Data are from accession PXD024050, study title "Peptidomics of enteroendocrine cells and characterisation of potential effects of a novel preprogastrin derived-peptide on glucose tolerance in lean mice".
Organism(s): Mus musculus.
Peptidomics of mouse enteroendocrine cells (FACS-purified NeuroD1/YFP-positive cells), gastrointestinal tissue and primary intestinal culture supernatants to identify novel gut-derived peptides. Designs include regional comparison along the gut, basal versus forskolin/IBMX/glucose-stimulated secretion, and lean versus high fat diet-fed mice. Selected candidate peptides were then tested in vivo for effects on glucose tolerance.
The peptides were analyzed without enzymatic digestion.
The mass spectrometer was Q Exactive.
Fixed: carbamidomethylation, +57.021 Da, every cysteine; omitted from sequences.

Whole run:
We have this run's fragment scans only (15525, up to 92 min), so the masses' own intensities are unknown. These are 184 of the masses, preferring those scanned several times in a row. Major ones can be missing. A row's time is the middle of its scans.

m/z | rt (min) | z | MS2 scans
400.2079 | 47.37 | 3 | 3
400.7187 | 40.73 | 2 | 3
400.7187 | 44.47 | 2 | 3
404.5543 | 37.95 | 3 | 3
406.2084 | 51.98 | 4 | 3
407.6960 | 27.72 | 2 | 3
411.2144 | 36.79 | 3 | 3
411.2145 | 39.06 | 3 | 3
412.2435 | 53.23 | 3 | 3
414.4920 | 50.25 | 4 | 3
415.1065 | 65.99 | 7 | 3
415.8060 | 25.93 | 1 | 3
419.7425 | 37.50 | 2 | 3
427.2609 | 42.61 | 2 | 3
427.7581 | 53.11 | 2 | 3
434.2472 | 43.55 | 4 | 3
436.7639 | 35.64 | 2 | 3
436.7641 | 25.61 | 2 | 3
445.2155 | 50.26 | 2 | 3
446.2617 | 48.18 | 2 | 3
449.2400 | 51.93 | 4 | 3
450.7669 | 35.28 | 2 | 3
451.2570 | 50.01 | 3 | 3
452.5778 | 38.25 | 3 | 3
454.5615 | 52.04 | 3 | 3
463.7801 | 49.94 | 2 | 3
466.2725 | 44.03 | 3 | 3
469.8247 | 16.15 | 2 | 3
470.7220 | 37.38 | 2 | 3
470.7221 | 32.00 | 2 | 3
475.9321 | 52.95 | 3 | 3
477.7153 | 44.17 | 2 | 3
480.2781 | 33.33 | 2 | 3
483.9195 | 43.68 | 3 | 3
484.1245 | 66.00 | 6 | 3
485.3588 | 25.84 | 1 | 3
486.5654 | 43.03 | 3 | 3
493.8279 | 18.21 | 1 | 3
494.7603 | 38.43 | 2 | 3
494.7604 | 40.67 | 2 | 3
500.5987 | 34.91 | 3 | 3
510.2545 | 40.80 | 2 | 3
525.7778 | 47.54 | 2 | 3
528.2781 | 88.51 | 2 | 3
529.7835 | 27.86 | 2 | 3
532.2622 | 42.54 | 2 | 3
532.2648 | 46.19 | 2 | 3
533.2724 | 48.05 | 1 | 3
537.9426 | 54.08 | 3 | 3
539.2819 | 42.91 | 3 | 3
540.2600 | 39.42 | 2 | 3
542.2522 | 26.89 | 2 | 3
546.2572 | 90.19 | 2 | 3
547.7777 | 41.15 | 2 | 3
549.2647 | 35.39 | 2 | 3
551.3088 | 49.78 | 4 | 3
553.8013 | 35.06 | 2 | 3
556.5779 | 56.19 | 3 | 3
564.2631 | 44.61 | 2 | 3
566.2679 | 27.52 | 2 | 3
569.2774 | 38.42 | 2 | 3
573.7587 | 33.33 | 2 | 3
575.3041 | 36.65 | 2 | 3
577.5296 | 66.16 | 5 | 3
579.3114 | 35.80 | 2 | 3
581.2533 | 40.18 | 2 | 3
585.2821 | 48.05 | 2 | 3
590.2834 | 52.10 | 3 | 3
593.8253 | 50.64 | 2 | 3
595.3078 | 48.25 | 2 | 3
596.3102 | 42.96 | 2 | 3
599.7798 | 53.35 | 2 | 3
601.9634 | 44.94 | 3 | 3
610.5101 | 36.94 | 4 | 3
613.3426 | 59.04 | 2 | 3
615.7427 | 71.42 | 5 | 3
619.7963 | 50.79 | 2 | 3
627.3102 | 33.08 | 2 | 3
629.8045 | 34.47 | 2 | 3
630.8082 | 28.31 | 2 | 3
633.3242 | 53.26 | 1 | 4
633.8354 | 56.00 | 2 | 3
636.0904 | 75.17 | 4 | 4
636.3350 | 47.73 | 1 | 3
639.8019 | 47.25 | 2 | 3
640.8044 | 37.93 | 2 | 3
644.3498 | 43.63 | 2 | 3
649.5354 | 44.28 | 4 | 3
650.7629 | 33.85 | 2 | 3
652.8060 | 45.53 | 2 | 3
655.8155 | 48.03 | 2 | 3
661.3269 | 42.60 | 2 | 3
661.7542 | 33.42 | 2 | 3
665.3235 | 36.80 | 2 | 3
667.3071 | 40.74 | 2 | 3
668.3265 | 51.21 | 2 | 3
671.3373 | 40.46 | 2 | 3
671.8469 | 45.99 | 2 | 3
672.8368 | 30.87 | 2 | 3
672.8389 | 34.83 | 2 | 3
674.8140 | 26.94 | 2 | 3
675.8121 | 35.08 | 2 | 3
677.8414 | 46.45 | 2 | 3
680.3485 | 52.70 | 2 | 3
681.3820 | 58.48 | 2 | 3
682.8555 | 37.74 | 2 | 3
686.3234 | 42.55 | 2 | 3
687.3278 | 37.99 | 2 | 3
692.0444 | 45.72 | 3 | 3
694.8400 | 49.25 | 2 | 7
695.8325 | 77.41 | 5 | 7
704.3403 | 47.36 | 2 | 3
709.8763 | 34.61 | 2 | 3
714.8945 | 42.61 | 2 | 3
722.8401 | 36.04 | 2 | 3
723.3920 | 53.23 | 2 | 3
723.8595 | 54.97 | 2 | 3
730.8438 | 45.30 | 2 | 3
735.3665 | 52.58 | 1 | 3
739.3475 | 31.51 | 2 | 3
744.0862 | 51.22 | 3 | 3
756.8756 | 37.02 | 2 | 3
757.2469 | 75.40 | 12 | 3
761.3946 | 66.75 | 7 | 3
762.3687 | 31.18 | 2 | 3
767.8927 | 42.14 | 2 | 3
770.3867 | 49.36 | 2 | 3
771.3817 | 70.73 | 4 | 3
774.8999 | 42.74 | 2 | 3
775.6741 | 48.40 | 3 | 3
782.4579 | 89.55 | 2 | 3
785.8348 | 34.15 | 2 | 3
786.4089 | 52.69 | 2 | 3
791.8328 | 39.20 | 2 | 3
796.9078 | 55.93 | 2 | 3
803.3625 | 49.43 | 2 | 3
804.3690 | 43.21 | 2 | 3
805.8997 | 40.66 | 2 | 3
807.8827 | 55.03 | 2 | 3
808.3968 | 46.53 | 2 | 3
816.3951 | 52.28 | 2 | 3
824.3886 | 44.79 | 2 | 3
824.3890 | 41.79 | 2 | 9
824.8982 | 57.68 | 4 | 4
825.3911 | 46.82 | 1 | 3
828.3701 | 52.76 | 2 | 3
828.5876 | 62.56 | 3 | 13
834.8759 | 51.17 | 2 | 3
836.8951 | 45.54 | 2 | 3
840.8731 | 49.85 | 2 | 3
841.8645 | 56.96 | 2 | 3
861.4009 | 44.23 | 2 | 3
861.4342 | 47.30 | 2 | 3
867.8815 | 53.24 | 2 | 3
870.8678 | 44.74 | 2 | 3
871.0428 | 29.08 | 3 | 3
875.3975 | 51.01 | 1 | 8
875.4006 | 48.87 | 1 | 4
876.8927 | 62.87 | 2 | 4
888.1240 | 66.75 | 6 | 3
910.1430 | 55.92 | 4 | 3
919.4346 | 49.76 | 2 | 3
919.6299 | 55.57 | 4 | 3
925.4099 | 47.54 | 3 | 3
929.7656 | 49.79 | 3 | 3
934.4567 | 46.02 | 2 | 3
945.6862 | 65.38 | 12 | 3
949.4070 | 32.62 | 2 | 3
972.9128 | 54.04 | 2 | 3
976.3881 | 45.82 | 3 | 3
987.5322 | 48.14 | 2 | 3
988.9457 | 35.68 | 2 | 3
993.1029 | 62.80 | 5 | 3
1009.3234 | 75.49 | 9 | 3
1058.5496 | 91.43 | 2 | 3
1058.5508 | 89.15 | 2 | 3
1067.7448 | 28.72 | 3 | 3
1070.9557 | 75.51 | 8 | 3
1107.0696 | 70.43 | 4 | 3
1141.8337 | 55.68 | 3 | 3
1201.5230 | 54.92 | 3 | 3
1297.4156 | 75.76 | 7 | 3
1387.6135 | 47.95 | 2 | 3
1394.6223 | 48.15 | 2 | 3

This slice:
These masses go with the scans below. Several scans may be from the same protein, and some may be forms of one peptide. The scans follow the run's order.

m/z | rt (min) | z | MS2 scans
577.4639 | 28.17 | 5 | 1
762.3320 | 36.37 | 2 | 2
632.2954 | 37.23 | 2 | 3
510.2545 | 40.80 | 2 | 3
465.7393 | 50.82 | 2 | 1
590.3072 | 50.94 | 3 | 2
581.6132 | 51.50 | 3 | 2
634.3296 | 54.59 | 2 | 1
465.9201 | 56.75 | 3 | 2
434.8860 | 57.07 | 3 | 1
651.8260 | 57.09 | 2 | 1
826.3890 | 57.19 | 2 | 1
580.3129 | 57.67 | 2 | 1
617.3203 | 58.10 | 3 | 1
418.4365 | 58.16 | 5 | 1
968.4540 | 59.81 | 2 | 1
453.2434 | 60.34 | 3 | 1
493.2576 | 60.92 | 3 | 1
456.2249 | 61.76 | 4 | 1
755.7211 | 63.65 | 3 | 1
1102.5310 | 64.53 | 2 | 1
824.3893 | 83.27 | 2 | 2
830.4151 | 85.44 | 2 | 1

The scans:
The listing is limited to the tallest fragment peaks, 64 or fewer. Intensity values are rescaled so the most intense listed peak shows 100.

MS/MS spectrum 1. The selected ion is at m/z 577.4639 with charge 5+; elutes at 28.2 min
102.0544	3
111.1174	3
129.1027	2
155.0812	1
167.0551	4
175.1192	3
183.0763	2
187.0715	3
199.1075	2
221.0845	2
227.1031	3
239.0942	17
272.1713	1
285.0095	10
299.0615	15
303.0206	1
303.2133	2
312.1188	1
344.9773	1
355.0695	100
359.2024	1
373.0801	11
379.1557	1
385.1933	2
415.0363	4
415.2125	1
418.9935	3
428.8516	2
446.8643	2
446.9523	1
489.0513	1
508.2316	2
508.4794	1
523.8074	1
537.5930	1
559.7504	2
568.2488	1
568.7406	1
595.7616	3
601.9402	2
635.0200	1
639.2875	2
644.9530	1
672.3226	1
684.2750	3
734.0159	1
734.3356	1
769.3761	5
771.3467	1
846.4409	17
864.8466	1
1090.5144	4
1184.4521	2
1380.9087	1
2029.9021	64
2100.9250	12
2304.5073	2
Putative peptide: EAEPEQVAPETPEDRDEDEREEKR (fairly high, 90%)
Protein: DNA (cytosine-5)-methyltransferase 1 (Dnmt1, P13864)
Ion assignments:
- 102.0544: a1
- 175.1192: y1
- 183.0763: b2-H2O
- 303.2133: y2
- 312.1188: b3-H2O
- 359.2024: y5^2+
- 415.2125: y6-NH3^2+
- 568.2488: y13^3+
- 601.9402: y14^3+
- 644.9530: y15^3+
- 672.3226: y10-H2O^2+
- 684.2750: b6
- 734.0159: y18^3+
- 846.4409: y6
- 1090.5144: y8
- 2029.9021: y16
- 2100.9250: y17

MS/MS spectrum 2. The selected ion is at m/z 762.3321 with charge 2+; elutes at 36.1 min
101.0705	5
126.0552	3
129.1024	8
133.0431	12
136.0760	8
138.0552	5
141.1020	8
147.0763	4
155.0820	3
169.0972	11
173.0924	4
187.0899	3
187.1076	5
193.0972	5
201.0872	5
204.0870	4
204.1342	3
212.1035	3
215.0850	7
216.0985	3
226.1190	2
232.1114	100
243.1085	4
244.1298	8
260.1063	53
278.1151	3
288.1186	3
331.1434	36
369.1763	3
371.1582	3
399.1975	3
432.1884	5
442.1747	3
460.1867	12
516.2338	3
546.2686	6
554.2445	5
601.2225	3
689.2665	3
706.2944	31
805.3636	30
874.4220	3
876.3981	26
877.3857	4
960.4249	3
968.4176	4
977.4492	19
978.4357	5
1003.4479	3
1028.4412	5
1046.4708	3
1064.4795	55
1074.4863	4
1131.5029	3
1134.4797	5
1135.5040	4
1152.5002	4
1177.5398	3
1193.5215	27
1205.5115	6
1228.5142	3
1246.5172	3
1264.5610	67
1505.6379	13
Putative peptide: CVAESTAVCRAQGD (high, 99%)
Protein: Mucin-2 (Fcgbp, E9Q9C6)
Ion assignments:
- 101.0705: immonium Q
- 133.0431: a1
- 155.0820: internal TA-H2O
- 173.0924: internal TA
- 201.0872: internal AE
- 232.1114: a2
- 260.1063: b2
- 288.1186: internal AES
- 331.1434: b3
- 432.1884: a4
- 442.1747: b4-H2O
- 460.1867: b4
- 516.2338: internal CRAQ
- 546.2686: y5
- 689.2665: y6-NH3
- 706.2944: y6
- 805.3636: y7
- 876.3981: y8
- 960.4249: y9-NH3
- 977.4492: y9
- 1046.4708: y10-H2O
- 1064.4795: y10
- 1193.5215: y11
- 1264.5610: y12

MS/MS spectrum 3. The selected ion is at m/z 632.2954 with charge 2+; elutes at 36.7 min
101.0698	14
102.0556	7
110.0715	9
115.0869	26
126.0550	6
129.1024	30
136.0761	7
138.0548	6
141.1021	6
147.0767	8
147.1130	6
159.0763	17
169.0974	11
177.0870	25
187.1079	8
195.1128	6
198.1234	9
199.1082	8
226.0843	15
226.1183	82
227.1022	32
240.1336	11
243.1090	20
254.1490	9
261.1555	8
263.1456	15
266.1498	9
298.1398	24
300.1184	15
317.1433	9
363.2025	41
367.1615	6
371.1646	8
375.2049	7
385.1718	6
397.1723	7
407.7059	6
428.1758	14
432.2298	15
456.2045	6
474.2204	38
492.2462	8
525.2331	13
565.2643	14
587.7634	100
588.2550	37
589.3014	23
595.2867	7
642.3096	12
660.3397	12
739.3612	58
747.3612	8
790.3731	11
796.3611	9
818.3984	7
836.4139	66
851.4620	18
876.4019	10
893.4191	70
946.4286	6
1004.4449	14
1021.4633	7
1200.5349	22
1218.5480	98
Putative peptide: SDPQPPPAPEASA (high, 99%)
Protein: Synaptic vesicle membrane protein VAT-1 homolog (Vat1, Q62465)
Ion assignments:
- 101.0698: immonium Q
- 102.0556: immonium E
- 159.0763: y2-H2O
- 177.0870: y2
- 266.1498: internal PPA
- 298.1398: internal APE
- 300.1184: b3
- 363.2025: internal PPPA
- 385.1718: internal PEAS
- 428.1758: b4
- 456.2045: y5-H2O
- 474.2204: y5
- 492.2462: internal PPAPE
- 525.2331: b5
- 589.3014: internal PPPAPE
- 642.3096: y7
- 739.3612: y8
- 790.3731: b8
- 818.3984: y9-H2O
- 836.4139: y9

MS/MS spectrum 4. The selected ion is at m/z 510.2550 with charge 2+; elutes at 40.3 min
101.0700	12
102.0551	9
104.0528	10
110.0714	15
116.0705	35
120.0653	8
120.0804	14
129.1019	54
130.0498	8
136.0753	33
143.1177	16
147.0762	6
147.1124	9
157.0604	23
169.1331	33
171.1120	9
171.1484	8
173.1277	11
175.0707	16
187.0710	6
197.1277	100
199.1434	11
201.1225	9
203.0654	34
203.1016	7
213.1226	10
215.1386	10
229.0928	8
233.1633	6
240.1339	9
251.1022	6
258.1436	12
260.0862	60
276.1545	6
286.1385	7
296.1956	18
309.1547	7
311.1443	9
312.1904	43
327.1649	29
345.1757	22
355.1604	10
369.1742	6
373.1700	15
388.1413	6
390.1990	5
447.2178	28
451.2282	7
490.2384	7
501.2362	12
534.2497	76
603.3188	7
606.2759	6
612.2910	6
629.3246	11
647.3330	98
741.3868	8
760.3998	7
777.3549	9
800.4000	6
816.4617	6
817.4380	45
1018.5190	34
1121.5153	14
Putative peptide: SDGLLSGNEK (high, 99%)
Protein: Keratin, type I cytoskeletal 19 (Krt19, P19001) (or a close relative)
Ion assignments:
- 102.0551: immonium E
- 129.1019: y1-H2O
- 147.1124: y1
- 175.0707: a2
- 203.0654: b2
- 258.1436: y2-H2O
- 260.0862: b3
- 276.1545: y2
- 286.1385: internal DGL
- 345.1757: a4
- 355.1604: b4-H2O
- 373.1700: b4
- 390.1990: y3
- 447.2178: y4
- 534.2497: y5
- 612.2910: b7-H2O
- 629.3246: y6-H2O
- 647.3330: y6
- 817.4380: y8

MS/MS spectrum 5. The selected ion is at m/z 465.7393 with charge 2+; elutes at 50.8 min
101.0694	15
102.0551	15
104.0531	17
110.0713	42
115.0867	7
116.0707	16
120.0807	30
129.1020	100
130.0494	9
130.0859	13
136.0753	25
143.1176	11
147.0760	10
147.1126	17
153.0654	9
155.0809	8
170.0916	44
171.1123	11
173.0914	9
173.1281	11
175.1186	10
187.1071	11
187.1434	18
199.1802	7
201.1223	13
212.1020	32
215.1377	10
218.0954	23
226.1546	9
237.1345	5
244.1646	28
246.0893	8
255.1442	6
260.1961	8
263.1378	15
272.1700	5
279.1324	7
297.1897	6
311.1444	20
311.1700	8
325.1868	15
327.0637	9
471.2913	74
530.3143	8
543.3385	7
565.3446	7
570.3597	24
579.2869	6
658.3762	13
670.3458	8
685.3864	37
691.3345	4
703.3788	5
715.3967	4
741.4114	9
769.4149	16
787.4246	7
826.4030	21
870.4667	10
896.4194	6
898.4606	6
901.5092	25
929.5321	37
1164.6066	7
Putative peptide: NMDVPNIK (fairly high, 95%)
Protein: Eukaryotic translation initiation factor 5A-1 (Eif5a, P63242) (or a close relative)
Ion assignments:
- 104.0531: immonium M
- 129.1020: y1-H2O
- 130.0859: y1-NH3
- 147.1126: y1
- 218.0954: a2
- 246.0893: b2
- 260.1961: y2
- 311.1700: internal VPN
- 325.1868: internal PNI
- 471.2913: y4
- 570.3597: y5
- 685.3864: y6

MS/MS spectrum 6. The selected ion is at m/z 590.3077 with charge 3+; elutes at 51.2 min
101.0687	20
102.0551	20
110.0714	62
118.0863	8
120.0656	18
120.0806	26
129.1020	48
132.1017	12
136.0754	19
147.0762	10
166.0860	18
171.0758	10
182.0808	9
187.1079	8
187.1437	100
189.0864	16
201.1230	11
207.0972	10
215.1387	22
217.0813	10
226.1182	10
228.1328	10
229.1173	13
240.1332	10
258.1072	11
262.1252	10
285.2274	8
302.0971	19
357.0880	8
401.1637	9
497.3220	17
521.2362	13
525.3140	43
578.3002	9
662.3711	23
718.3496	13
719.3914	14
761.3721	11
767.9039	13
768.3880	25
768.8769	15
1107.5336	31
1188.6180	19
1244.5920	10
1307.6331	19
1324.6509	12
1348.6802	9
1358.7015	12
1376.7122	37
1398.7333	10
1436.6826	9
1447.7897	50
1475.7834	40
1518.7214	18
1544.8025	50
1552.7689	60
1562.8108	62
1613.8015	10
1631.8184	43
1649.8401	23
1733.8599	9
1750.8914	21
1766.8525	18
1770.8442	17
Putative peptide: RAPSIHGGSGGRGVSVSST (fairly high, 90%)
Protein: Keratin, type I cytoskeletal 19 (Krt19, P19001) (or a close relative)
Ion assignments:
- 102.0551: y1-H2O
- 110.0714: immonium H
- 120.0656: y1
- 189.0864: y2-H2O
- 207.0972: y2
- 497.3220: a5
- 525.3140: b5
- 662.3711: b6
- 719.3914: b7
- 1107.5336: y13
- 1244.5920: y14
- 1358.7015: b15-H2O
- 1376.7122: b15
- 1447.7897: a16
- 1475.7834: b16
- 1544.8025: b17-H2O
- 1562.8108: b17
- 1631.8184: b18-H2O
- 1649.8401: b18

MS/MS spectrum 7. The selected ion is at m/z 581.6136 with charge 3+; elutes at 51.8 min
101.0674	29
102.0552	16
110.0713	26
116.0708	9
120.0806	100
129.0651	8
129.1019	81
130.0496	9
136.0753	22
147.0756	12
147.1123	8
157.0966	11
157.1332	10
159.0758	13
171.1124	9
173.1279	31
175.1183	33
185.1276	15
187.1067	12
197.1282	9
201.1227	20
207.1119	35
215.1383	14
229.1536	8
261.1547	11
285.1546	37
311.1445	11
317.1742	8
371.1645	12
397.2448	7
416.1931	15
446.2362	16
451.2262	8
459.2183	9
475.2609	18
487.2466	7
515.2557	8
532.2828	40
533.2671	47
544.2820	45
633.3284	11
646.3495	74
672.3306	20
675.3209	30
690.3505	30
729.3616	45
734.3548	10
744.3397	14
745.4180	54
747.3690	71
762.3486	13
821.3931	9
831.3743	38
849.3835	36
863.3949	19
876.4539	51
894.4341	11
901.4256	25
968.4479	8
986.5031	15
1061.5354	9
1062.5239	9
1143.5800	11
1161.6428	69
Putative peptide: RQTSAMSSFGGTGGGSVR (high, 99%)
Protein: Keratin, type I cytoskeletal 19 (Krt19, P19001) (or a close relative)
Ion assignments:
- 120.0806: immonium F
- 175.1183: y1
- 416.1931: b8-H2O^2+
- 475.2609: y5
- 515.2557: y6-NH3
- 532.2828: y6
- 544.2820: b5
- 633.3284: y7
- 675.3209: b6
- 690.3505: y8
- 729.3616: y9-H2O
- 734.3548: a7
- 744.3397: b7-H2O
- 747.3690: y9
- 762.3486: b7
- 821.3931: a8
- 831.3743: b8-H2O
- 849.3835: b8
- 894.4341: y10

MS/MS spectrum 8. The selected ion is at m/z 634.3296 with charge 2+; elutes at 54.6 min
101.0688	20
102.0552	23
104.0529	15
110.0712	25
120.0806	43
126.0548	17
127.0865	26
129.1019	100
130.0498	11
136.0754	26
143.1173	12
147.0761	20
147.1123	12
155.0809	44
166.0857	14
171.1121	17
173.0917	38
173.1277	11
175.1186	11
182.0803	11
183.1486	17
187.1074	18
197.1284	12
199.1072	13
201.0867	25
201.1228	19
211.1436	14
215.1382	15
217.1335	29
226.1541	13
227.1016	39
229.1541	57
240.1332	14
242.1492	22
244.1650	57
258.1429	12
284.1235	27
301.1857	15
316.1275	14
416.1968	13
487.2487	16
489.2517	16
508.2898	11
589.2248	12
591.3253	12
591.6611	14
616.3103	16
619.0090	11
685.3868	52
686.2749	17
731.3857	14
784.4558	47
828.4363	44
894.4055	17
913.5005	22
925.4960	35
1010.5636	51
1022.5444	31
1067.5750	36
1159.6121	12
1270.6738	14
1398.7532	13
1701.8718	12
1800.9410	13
Putative peptide: AEGPEVDVNLPK (high, 99%)
Protein: AHNAK nucleoprotein (Ahnak, E9Q616)
Ion assignments:
- 102.0552: immonium E
- 129.1019: y1-H2O
- 147.1123: y1
- 173.0917: a2
- 201.0867: b2
- 226.1541: y2-H2O
- 244.1650: y2
- 284.1235: internal EGP
- 685.3868: y6
- 784.4558: y7
- 913.5005: y8
- 1010.5636: y9
- 1067.5750: y10

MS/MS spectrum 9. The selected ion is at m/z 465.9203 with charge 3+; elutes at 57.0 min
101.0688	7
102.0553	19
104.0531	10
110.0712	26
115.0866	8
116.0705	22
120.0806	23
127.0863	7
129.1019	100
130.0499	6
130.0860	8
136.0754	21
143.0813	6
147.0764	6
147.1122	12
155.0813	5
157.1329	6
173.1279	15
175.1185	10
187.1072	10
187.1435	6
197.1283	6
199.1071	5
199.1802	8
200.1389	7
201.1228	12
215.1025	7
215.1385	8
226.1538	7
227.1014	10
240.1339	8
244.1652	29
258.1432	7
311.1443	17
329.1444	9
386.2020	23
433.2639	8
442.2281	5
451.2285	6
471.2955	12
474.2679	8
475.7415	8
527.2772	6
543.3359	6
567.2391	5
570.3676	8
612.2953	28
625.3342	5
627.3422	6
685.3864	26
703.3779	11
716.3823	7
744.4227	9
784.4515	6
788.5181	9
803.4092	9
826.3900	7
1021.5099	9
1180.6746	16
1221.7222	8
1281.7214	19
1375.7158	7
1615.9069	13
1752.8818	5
Against scan 8, this peptide measures about 128.09 Da heavier. Shared peaks include that scan's y1, y2, y6 and y7.
Putative peptide: KAEGPEVDVNLPK (high, 99%)
Protein: AHNAK nucleoprotein (Ahnak, E9Q616)
Ion assignments:
- 102.0553: immonium E
- 129.1019: y1-H2O
- 130.0860: y1-NH3
- 147.1122: y1
- 200.1389: b2
- 226.1538: y2-H2O
- 244.1652: y2
- 329.1444: internal DVN
- 386.2020: b4
- 442.2281: internal DVNL
- 471.2955: y4
- 570.3676: y5
- 612.2953: b6
- 685.3864: y6
- 784.4515: y7
- 826.3900: b8

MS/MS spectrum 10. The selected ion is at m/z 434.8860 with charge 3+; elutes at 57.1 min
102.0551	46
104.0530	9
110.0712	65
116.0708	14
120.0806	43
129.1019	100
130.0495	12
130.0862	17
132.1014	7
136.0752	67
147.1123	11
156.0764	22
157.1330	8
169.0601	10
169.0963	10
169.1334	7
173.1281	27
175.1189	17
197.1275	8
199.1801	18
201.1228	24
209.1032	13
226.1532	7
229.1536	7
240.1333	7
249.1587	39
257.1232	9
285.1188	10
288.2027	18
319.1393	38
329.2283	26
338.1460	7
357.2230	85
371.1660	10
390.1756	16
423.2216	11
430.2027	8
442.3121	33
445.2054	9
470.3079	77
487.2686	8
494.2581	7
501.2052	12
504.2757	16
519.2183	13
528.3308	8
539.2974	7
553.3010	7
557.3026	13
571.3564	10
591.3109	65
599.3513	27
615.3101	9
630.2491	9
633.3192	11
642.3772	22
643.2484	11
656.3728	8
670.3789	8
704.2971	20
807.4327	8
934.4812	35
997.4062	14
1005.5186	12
Putative peptide: RSLLEGQEAHY (high, 99%)
Protein: Keratin, type I cytoskeletal 19 (Krt19, P19001) (or a close relative)
Ion assignments:
- 102.0551: immonium E
- 110.0712: immonium H
- 136.0752: immonium Y
- 319.1393: y2
- 329.2283: a3
- 338.1460: internal EAH
- 357.2230: b3
- 390.1756: y3
- 442.3121: a4
- 470.3079: b4
- 501.2052: y4-H2O
- 519.2183: y4
- 571.3564: a5
- 599.3513: b5
- 630.2491: y5-NH3
- 656.3728: b6
- 704.2971: y6

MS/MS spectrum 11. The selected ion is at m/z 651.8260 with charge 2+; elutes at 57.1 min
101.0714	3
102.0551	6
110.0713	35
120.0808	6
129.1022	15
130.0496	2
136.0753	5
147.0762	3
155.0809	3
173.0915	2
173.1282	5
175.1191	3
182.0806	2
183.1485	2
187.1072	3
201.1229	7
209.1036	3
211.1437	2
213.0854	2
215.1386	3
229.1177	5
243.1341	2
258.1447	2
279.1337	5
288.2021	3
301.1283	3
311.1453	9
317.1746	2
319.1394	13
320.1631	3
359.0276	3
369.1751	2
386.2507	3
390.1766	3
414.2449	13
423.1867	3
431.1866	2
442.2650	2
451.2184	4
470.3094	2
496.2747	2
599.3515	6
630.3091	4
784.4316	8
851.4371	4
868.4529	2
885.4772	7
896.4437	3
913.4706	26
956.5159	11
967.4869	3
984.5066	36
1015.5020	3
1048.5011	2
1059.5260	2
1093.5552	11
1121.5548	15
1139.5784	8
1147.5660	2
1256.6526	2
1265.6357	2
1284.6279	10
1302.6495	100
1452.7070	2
The same neutral mass as scan 10, at another charge and at about the same time. Shared peaks include that scan's b4, b5, y2 and y3.
Putative peptide: RSLLEGQEAHY (high, 99%)
Protein: Keratin, type I cytoskeletal 19 (Krt19, P19001) (or a close relative)
Ion assignments:
- 101.0714: immonium Q
- 102.0551: immonium E
- 110.0713: immonium H
- 136.0753: immonium Y
- 182.0806: y1
- 301.1283: y2-H2O
- 319.1394: y2
- 390.1766: y3
- 470.3094: b4
- 599.3515: b5
- 784.4316: b7
- 885.4772: a8
- 896.4437: b8-NH3
- 913.4706: b8
- 956.5159: a9
- 967.4869: b9-NH3
- 984.5066: b9
- 1121.5548: b10
- 1302.6495: precursor

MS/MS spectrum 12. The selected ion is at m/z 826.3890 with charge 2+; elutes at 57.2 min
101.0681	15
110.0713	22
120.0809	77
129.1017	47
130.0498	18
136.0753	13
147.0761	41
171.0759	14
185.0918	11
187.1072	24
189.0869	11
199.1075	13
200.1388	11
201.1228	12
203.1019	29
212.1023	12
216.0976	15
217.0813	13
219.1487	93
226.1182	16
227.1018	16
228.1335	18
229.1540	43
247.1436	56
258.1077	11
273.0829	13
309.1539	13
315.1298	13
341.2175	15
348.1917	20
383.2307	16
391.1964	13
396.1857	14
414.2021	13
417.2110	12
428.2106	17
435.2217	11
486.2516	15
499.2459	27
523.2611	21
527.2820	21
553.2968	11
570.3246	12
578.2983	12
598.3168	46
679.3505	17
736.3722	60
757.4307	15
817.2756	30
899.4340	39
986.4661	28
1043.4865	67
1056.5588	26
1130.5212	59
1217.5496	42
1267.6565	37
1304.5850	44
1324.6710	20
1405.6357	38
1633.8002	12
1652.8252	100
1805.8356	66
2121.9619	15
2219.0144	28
Putative peptide: FVTSSSGSYGGVRGGSF (high, 99%)
Protein: Keratin, type I cytoskeletal 19 (Krt19, P19001) (or a close relative)
Ion assignments:
- 120.0809: immonium F
- 136.0753: immonium Y
- 171.0759: internal TS-H2O
- 189.0869: internal TS
- 201.1228: internal VT
- 219.1487: a2
- 247.1436: b2
- 348.1917: b3
- 417.2110: b4-H2O
- 435.2217: b4
- 523.2611: y5
- 679.3505: y7
- 736.3722: y8
- 899.4340: y9
- 986.4661: y10
- 1043.4865: y11
- 1130.5212: y12
- 1217.5496: y13
- 1304.5850: y14
- 1405.6357: y15

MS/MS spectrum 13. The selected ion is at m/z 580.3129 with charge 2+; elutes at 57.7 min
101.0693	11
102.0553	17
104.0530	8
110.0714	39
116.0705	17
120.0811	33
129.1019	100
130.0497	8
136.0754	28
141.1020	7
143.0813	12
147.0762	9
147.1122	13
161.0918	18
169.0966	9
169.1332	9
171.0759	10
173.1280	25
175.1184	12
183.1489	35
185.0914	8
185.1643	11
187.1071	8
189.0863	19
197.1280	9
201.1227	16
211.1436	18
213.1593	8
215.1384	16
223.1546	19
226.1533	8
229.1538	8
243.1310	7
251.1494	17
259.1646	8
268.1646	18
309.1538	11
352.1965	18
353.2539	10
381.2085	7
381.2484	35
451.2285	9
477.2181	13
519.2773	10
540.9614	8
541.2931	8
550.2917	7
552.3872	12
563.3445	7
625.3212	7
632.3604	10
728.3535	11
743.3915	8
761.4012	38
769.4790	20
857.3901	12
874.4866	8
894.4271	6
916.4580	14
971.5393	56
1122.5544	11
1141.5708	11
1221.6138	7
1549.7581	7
Putative peptide: TSPIELGDISK (high, 99%)
Protein: Sulfotransferase (Sult6b2, B7ZWN4)
Ion assignments:
- 102.0553: immonium E
- 129.1019: y1-H2O
- 147.1122: y1
- 161.0918: a2
- 171.0759: b2-H2O
- 189.0863: b2
- 381.2085: y7^2+
- 519.2773: y5
- 632.3604: y6
- 743.3915: y7-H2O
- 761.4012: y7
- 874.4866: y8
- 971.5393: y9

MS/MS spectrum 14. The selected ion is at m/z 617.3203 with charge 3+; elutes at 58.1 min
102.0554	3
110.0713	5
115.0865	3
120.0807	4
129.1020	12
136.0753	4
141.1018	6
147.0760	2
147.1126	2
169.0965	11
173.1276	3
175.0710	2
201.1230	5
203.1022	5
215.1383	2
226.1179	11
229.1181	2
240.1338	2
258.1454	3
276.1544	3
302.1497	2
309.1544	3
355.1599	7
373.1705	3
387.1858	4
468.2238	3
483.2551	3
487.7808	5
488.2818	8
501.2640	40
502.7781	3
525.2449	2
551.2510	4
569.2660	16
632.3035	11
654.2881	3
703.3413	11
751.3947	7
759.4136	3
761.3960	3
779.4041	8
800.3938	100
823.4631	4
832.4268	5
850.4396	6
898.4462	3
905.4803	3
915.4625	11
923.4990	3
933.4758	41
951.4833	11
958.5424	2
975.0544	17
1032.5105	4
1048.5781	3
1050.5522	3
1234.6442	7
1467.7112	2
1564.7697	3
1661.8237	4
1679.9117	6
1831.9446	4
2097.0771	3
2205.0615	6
Putative peptide: SSVGHTPIATVPAMPQEK (high, 99%)
Protein: Ribosome-binding protein 1 (Rrbp1, Q99PL5)
Ion assignments:
- 102.0554: immonium E
- 110.0713: immonium H
- 129.1020: y1-H2O
- 141.1018: internal PA-CO
- 147.0760: a2
- 147.1126: y1
- 169.0965: internal PA
- 173.1276: internal TV-CO
- 175.0710: b2
- 201.1230: internal TV
- 226.1179: internal PQ
- 258.1454: y2-H2O
- 276.1544: y2
- 355.1599: internal PQE
- 387.1858: y3-NH3
- 468.2238: b5
- 483.2551: y4-H2O
- 501.2640: y4
- 525.2449: internal PAMPQ
- 551.2510: b6-H2O
- 569.2660: b6
- 632.3035: y5
- 654.2881: internal PAMPQE
- 703.3413: y6
- 751.3947: y14-H2O^2+
- 761.3960: b8-H2O
- 779.4041: b8
- 800.3938: y7
- 832.4268: b9-H2O
- 850.4396: b9
- 933.4758: b10-H2O
- 951.4833: b10
- 1050.5522: b11

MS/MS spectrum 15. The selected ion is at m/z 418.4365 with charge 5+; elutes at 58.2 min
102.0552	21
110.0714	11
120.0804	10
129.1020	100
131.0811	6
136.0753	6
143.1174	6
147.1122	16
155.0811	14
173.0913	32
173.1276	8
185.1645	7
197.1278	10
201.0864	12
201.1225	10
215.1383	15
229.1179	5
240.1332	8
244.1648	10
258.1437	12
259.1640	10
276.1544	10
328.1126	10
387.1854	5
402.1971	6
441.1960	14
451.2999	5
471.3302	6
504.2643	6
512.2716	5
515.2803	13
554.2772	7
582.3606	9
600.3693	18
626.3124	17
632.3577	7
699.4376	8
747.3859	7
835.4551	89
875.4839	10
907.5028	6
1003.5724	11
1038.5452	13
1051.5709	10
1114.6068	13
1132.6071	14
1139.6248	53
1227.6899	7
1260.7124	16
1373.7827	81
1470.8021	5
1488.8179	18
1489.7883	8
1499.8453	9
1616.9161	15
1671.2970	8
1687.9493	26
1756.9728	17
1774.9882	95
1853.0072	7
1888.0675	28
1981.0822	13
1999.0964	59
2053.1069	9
Putative peptide: AELSAKDLKEKKDKVEEK (high, 99%)
Protein: Parathymosin (Ptms, Q9D0J8)
Ion assignments:
- 102.0552: immonium E
- 129.1020: y1-H2O
- 147.1122: y1
- 173.0913: a2
- 173.1276: internal LS-CO
- 201.0864: b2
- 201.1225: internal LS
- 229.1179: internal DL
- 258.1437: y2-H2O
- 276.1544: y2
- 387.1854: y3-H2O
- 402.1971: internal SAKD
- 504.2643: y4
- 632.3577: y5
- 747.3859: y6
- 875.4839: y7
- 1003.5724: y8
- 1114.6068: y9-H2O
- 1132.6071: y9
- 1260.7124: y10
- 1373.7827: y11
- 1470.8021: y12-H2O
- 1488.8179: y12
- 1616.9161: y13
- 1687.9493: y14
- 1756.9728: y15-H2O
- 1774.9882: y15
- 1888.0675: y16
- 1999.0964: y17-H2O

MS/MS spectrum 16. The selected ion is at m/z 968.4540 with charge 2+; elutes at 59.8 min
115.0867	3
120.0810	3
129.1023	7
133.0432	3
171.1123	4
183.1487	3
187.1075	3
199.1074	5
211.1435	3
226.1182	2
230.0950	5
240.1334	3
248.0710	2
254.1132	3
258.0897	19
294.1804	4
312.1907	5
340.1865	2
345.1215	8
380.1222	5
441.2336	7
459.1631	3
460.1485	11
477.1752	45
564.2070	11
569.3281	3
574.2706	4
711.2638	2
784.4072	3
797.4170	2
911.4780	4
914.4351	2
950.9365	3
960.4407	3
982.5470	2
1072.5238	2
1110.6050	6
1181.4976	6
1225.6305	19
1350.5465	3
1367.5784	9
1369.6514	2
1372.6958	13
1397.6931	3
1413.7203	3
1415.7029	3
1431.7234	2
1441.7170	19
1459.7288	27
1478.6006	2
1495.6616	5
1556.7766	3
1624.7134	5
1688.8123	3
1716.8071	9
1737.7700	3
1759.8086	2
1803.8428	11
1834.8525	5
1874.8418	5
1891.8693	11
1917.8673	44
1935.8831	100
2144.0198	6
Putative peptide: TPIEKWRAQDFSPCSN (high, 99%)
Protein: Mucin-2 (Fcgbp, E9Q9C6)
Ion assignments:
- 120.0810: immonium F
- 133.0432: immonium C(cam)
- 171.1123: a2
- 183.1487: internal PI-CO
- 199.1074: b2
- 211.1435: internal PI
- 230.0950: internal PC-CO
- 248.0710: internal CS
- 258.0897: internal PC
- 294.1804: b3-H2O
- 312.1907: b3
- 340.1865: internal PIE
- 345.1215: internal SPC
- 380.1222: y3
- 441.2336: b4
- 459.1631: y4-H2O
- 460.1485: y4-NH3
- 477.1752: y4
- 564.2070: y5
- 569.3281: b5
- 982.5470: b8
- 1110.6050: b9
- 1181.4976: y10
- 1225.6305: b10
- 1350.5465: y11-NH3
- 1367.5784: y11
- 1372.6958: b11
- 1441.7170: b12-H2O
- 1459.7288: b12
- 1495.6616: y12
- 1556.7766: b13
- 1624.7134: y13
- 1688.8123: a14
- 1716.8071: b14
- 1803.8428: b15
- 1834.8525: y15

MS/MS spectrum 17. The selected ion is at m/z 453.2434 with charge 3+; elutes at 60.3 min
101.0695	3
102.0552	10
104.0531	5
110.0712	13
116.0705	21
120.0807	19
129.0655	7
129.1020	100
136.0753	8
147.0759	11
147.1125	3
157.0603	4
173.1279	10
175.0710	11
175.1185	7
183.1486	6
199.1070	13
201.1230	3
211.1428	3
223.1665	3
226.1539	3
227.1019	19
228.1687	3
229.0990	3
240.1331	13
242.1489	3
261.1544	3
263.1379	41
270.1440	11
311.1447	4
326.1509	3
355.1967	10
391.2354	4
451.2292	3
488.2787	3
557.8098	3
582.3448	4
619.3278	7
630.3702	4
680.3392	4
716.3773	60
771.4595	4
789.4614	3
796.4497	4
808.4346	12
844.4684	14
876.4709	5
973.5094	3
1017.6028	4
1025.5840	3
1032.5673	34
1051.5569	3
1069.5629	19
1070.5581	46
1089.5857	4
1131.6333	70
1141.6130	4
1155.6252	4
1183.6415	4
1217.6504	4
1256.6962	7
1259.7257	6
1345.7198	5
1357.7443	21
Putative peptide: SSLPEKPPMKPF (high, 99%)
Protein: Immunoglobulin-binding protein 1 (Igbp1, Q61249)
Ion assignments:
- 102.0552: immonium E
- 104.0531: immonium M
- 120.0807: immonium F
- 147.0759: a2
- 157.0603: b2-H2O
- 175.0710: b2
- 263.1379: y2
- 270.1440: b3-H2O
- 326.1509: internal PPM
- 355.1967: internal PEK
- 391.2354: y3
- 619.3278: y5
- 680.3392: internal PEKPPM
- 716.3773: y6
- 844.4684: y7
- 973.5094: y8
- 1070.5581: y9
- 1183.6415: y10

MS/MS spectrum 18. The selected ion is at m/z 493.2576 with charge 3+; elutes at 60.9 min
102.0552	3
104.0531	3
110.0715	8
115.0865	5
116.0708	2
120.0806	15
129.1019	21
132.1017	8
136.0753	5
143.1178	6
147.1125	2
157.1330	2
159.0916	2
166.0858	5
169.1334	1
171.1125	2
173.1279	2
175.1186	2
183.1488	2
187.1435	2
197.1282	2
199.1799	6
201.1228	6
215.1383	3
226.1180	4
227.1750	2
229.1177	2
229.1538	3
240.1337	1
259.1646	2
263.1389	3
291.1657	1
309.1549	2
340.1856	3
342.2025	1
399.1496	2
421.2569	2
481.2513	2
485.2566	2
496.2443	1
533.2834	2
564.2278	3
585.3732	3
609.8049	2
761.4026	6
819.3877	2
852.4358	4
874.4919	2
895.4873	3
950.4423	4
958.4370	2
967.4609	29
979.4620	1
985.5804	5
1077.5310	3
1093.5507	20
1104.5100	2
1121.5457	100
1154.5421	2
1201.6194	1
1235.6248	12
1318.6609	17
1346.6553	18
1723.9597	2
Putative peptide: TRAYGFRDPGPQL (fairly high, 90%)
Protein: Chromogranin-A (Chga, P26339)
Ion assignments:
- 120.0806: immonium F
- 132.1017: y1
- 136.0753: immonium Y
- 226.1180: internal PQ
- 340.1856: y3-NH3
- 609.8049: b11^2+
- 852.4358: b7
- 950.4423: b8-NH3
- 967.4609: b8
- 1093.5507: a10
- 1104.5100: b10-NH3
- 1121.5457: b10
- 1318.6609: a12
- 1346.6553: b12

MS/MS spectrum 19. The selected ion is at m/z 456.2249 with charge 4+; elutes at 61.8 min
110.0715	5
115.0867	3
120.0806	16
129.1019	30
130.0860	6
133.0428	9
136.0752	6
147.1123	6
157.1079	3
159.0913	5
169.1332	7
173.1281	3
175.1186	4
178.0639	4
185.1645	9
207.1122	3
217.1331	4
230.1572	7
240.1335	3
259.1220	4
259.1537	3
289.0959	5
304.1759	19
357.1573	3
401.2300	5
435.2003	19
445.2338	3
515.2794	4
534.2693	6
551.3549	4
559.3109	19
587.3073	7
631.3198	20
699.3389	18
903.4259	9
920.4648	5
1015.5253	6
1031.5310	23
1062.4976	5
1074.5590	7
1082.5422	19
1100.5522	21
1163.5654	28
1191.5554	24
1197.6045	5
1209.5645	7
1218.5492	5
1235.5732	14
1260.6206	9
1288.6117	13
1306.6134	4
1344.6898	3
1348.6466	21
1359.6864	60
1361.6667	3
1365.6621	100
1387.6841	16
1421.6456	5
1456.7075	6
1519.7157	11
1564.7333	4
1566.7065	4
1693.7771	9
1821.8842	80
Putative peptide: RFPWCRKCPVCQK (high, 99%)
Protein: CRS1C-3 (Defa39, Q9D848)
Ion assignments:
- 120.0806: immonium F
- 129.1019: y1-H2O
- 130.0860: y1-NH3
- 133.0428: immonium C(cam)
- 147.1123: y1
- 159.0913: immonium W
- 259.1220: y4-NH3^2+
- 304.1759: b2
- 357.1573: internal CPV
- 401.2300: b3
- 435.2003: y3
- 445.2338: internal CRK
- 534.2693: y4
- 559.3109: a4
- 587.3073: b4
- 631.3198: y5
- 1031.5310: b7
- 1163.5654: a8
- 1191.5554: b8
- 1218.5492: y9-NH3
- 1235.5732: y9
- 1260.6206: a9
- 1288.6117: b9
- 1359.6864: a10
- 1387.6841: b10
- 1421.6456: y10
- 1821.8842: precursor

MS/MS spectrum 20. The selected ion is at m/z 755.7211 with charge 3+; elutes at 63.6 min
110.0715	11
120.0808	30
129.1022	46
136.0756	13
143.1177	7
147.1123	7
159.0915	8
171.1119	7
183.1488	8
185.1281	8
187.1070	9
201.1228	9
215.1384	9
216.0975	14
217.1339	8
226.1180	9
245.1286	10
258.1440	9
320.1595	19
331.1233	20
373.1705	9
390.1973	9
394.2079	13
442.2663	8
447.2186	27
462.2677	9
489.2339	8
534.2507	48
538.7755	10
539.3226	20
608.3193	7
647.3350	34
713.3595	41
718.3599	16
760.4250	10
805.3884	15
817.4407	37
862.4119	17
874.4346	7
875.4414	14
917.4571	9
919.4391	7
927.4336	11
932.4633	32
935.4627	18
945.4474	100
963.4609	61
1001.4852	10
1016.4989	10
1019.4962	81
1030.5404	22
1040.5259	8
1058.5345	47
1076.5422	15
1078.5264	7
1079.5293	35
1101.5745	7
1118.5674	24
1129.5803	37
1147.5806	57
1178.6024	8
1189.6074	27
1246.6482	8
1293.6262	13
Relative to scan 4, this peptide measures about 1245.65 Da heavier. The peaks in common include scan 4's y1, y3, y4, y5, y6 and y8.
Putative peptide: GGVRGGSFSGTLAVSDGLLSGNEK (high, 99%)
Protein: Keratin, type I cytoskeletal 19 (Krt19, P19001) (or a close relative)
Ion assignments:
- 120.0808: immonium F
- 129.1022: y1-H2O
- 143.1177: internal AV-CO
- 147.1123: y1
- 171.1119: internal AV
- 185.1281: internal LA
- 187.1070: internal VS
- 201.1228: internal LS
- 215.1384: internal TL
- 258.1440: y2-H2O
- 373.1705: y3-NH3
- 390.1973: y3
- 447.2186: y4
- 534.2507: y5
- 538.7755: b12^2+
- 647.3350: y6
- 718.3599: b8
- 760.4250: y7
- 805.3884: b9
- 817.4407: y8
- 862.4119: b10
- 932.4633: y9
- 935.4627: a11
- 945.4474: b11-H2O
- 963.4609: b11
- 1001.4852: y10-H2O
- 1019.4962: y10
- 1058.5345: b12-H2O
- 1076.5422: b12
- 1118.5674: y11
- 1129.5803: b13-H2O
- 1147.5806: b13
- 1189.6074: y12
- 1246.6482: b14

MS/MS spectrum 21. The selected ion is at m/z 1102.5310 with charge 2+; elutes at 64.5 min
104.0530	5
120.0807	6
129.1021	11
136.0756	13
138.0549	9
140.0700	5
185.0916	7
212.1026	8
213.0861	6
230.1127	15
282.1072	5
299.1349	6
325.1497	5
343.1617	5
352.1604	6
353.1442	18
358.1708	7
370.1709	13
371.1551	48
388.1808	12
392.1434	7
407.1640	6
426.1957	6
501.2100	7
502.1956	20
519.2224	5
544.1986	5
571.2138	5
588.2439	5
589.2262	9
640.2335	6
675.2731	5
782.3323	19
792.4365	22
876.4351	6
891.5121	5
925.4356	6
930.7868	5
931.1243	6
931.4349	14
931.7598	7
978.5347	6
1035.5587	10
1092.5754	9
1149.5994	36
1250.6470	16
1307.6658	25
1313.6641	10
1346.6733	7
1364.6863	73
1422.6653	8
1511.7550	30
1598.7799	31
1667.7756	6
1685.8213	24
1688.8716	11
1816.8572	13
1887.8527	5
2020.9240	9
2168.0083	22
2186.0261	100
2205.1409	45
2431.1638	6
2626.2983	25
Putative peptide: QTSAMSSFGGTGGGSVRIGSGGVF (fairly high, 90%)
Protein: Keratin, type I cytoskeletal 19 (Krt19, P19001) (or a close relative)
Ion assignments:
- 104.0530: immonium M
- 120.0807: immonium F
- 212.1026: b2-H2O
- 213.0861: b2-NH3
- 230.1127: b2
- 299.1349: b3-H2O
- 370.1709: b4-H2O
- 371.1551: b4-NH3
- 388.1808: b4
- 501.2100: b5-H2O
- 502.1956: b5-NH3
- 519.2224: b5
- 588.2439: b6-H2O
- 589.2262: b6-NH3
- 675.2731: b7-H2O
- 792.4365: y8
- 978.5347: y10
- 1035.5587: y11
- 1092.5754: y12
- 1149.5994: y13
- 1250.6470: y14
- 1307.6658: y15
- 1346.6733: y16-H2O
- 1364.6863: y16
- 1511.7550: y17
- 1598.7799: y18
- 1685.8213: y19
- 1816.8572: y20

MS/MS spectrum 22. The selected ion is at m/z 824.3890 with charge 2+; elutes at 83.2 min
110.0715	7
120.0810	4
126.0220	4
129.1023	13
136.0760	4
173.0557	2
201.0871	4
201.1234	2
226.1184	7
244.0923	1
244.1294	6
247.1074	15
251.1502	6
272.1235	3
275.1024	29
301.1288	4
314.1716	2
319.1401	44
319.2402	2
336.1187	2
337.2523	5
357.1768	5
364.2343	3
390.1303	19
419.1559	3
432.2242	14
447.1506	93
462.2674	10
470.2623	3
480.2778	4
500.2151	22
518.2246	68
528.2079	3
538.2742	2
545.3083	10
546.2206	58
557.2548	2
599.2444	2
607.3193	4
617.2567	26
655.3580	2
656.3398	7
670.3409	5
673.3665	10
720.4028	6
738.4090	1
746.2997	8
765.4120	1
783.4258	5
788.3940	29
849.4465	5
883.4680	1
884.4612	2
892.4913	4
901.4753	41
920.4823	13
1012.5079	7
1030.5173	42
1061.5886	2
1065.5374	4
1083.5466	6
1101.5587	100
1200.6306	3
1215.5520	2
Putative peptide: none found

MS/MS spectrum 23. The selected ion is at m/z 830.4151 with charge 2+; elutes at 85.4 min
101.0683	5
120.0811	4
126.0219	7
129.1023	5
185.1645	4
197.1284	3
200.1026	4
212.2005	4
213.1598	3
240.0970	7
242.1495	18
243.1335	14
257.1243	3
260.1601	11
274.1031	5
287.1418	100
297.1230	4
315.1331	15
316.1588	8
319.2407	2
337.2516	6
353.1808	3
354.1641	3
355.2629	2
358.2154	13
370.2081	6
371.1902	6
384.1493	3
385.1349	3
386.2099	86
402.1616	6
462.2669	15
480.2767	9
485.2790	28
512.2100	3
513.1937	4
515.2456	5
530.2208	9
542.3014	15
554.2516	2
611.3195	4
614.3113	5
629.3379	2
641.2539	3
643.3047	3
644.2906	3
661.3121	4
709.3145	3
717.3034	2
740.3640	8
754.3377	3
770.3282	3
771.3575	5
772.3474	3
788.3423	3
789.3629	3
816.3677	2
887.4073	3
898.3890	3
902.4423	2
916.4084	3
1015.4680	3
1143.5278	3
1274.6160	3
Putative peptide: [Acetyl]-MLVVGSELQSDAQQL (high, 99%)
Protein: Thymidylate synthase (Tyms, P07607)
Ion assignments:
- 185.1645: internal LV-CO
- 200.1026: internal AQ
- 213.1598: internal LV
- 242.1495: y2-H2O
- 243.1335: y2-NH3
- 257.1243: internal QQ
- 260.1601: y2
- 274.1031: internal GSE
- 287.1418: b2
- 358.2154: a3
- 370.2081: y3-H2O
- 371.1902: y3-NH3
- 386.2099: b3
- 402.1616: internal QSDA
- 485.2790: b4
- 542.3014: b5
- 611.3195: b6-H2O
- 629.3379: b6
- 643.3047: y6-H2O
- 644.2906: y6-NH3
- 661.3121: y6
- 740.3640: b7-H2O
- 771.3575: y7-H2O
- 772.3474: y7-NH3
- 789.3629: y7
- 902.4423: y8
- 1274.6160: y12

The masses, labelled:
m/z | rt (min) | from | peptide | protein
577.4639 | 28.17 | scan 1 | EAEPEQVAPETPEDRDEDEREEKR | Dnmt1
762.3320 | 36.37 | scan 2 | CVAESTAVCRAQGD | Fcgbp
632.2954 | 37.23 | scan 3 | SDPQPPPAPEASA | Vat1
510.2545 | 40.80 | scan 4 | SDGLLSGNEK | Krt19 (or a close relative)
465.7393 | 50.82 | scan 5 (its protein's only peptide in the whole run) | NMDVPNIK | Eif5a (or a close relative) (rests on one peptide)
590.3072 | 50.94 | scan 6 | RAPSIHGGSGGRGVSVSST | Krt19 (or a close relative)
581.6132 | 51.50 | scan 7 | RQTSAMSSFGGTGGGSVR | Krt19 (or a close relative)
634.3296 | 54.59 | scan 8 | AEGPEVDVNLPK | Ahnak
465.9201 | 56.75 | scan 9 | KAEGPEVDVNLPK | Ahnak
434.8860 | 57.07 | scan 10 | RSLLEGQEAHY | Krt19 (or a close relative)
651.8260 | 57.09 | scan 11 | RSLLEGQEAHY | Krt19 (or a close relative)
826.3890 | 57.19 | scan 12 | FVTSSSGSYGGVRGGSF | Krt19 (or a close relative)
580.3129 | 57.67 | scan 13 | TSPIELGDISK | Sult6b2
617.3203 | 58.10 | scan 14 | SSVGHTPIATVPAMPQEK | Rrbp1
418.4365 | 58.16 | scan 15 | AELSAKDLKEKKDKVEEK | Ptms
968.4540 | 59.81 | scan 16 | TPIEKWRAQDFSPCSN | Fcgbp
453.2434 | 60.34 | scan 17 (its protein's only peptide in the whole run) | SSLPEKPPMKPF | Igbp1 (rests on one peptide)
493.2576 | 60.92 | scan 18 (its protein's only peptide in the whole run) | TRAYGFRDPGPQL | Chga (rests on one peptide)
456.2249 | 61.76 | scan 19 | RFPWCRKCPVCQK | Defa39
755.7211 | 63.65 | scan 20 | GGVRGGSFSGTLAVSDGLLSGNEK | Krt19 (or a close relative)
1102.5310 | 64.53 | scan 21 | QTSAMSSFGGTGGGSVRIGSGGVF | Krt19 (or a close relative)
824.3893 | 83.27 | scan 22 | unassigned | -
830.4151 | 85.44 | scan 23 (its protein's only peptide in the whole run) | [Acetyl]-MLVVGSELQSDAQQL | Tyms (rests on one peptide)

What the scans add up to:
- Scans 2 and 16: 2 peptides of Mucin-2 (Fcgbp, E9Q9C6). These scans cover residues 48-61 and 2568-2583 of its 2583 residues.
- Scans 4, 6, 7, 10, 11, 12, 20 and 21: 7 peptides of Keratin, type I cytoskeletal 19 (Krt19, P19001). These scans cover residues 7-50, 52-84 and 384-394 of its 403 residues.
- Scans 8 and 9: 2 peptides of AHNAK nucleoprotein (Ahnak, E9Q616). These scans cover residues 762-774 of its 5656 residues.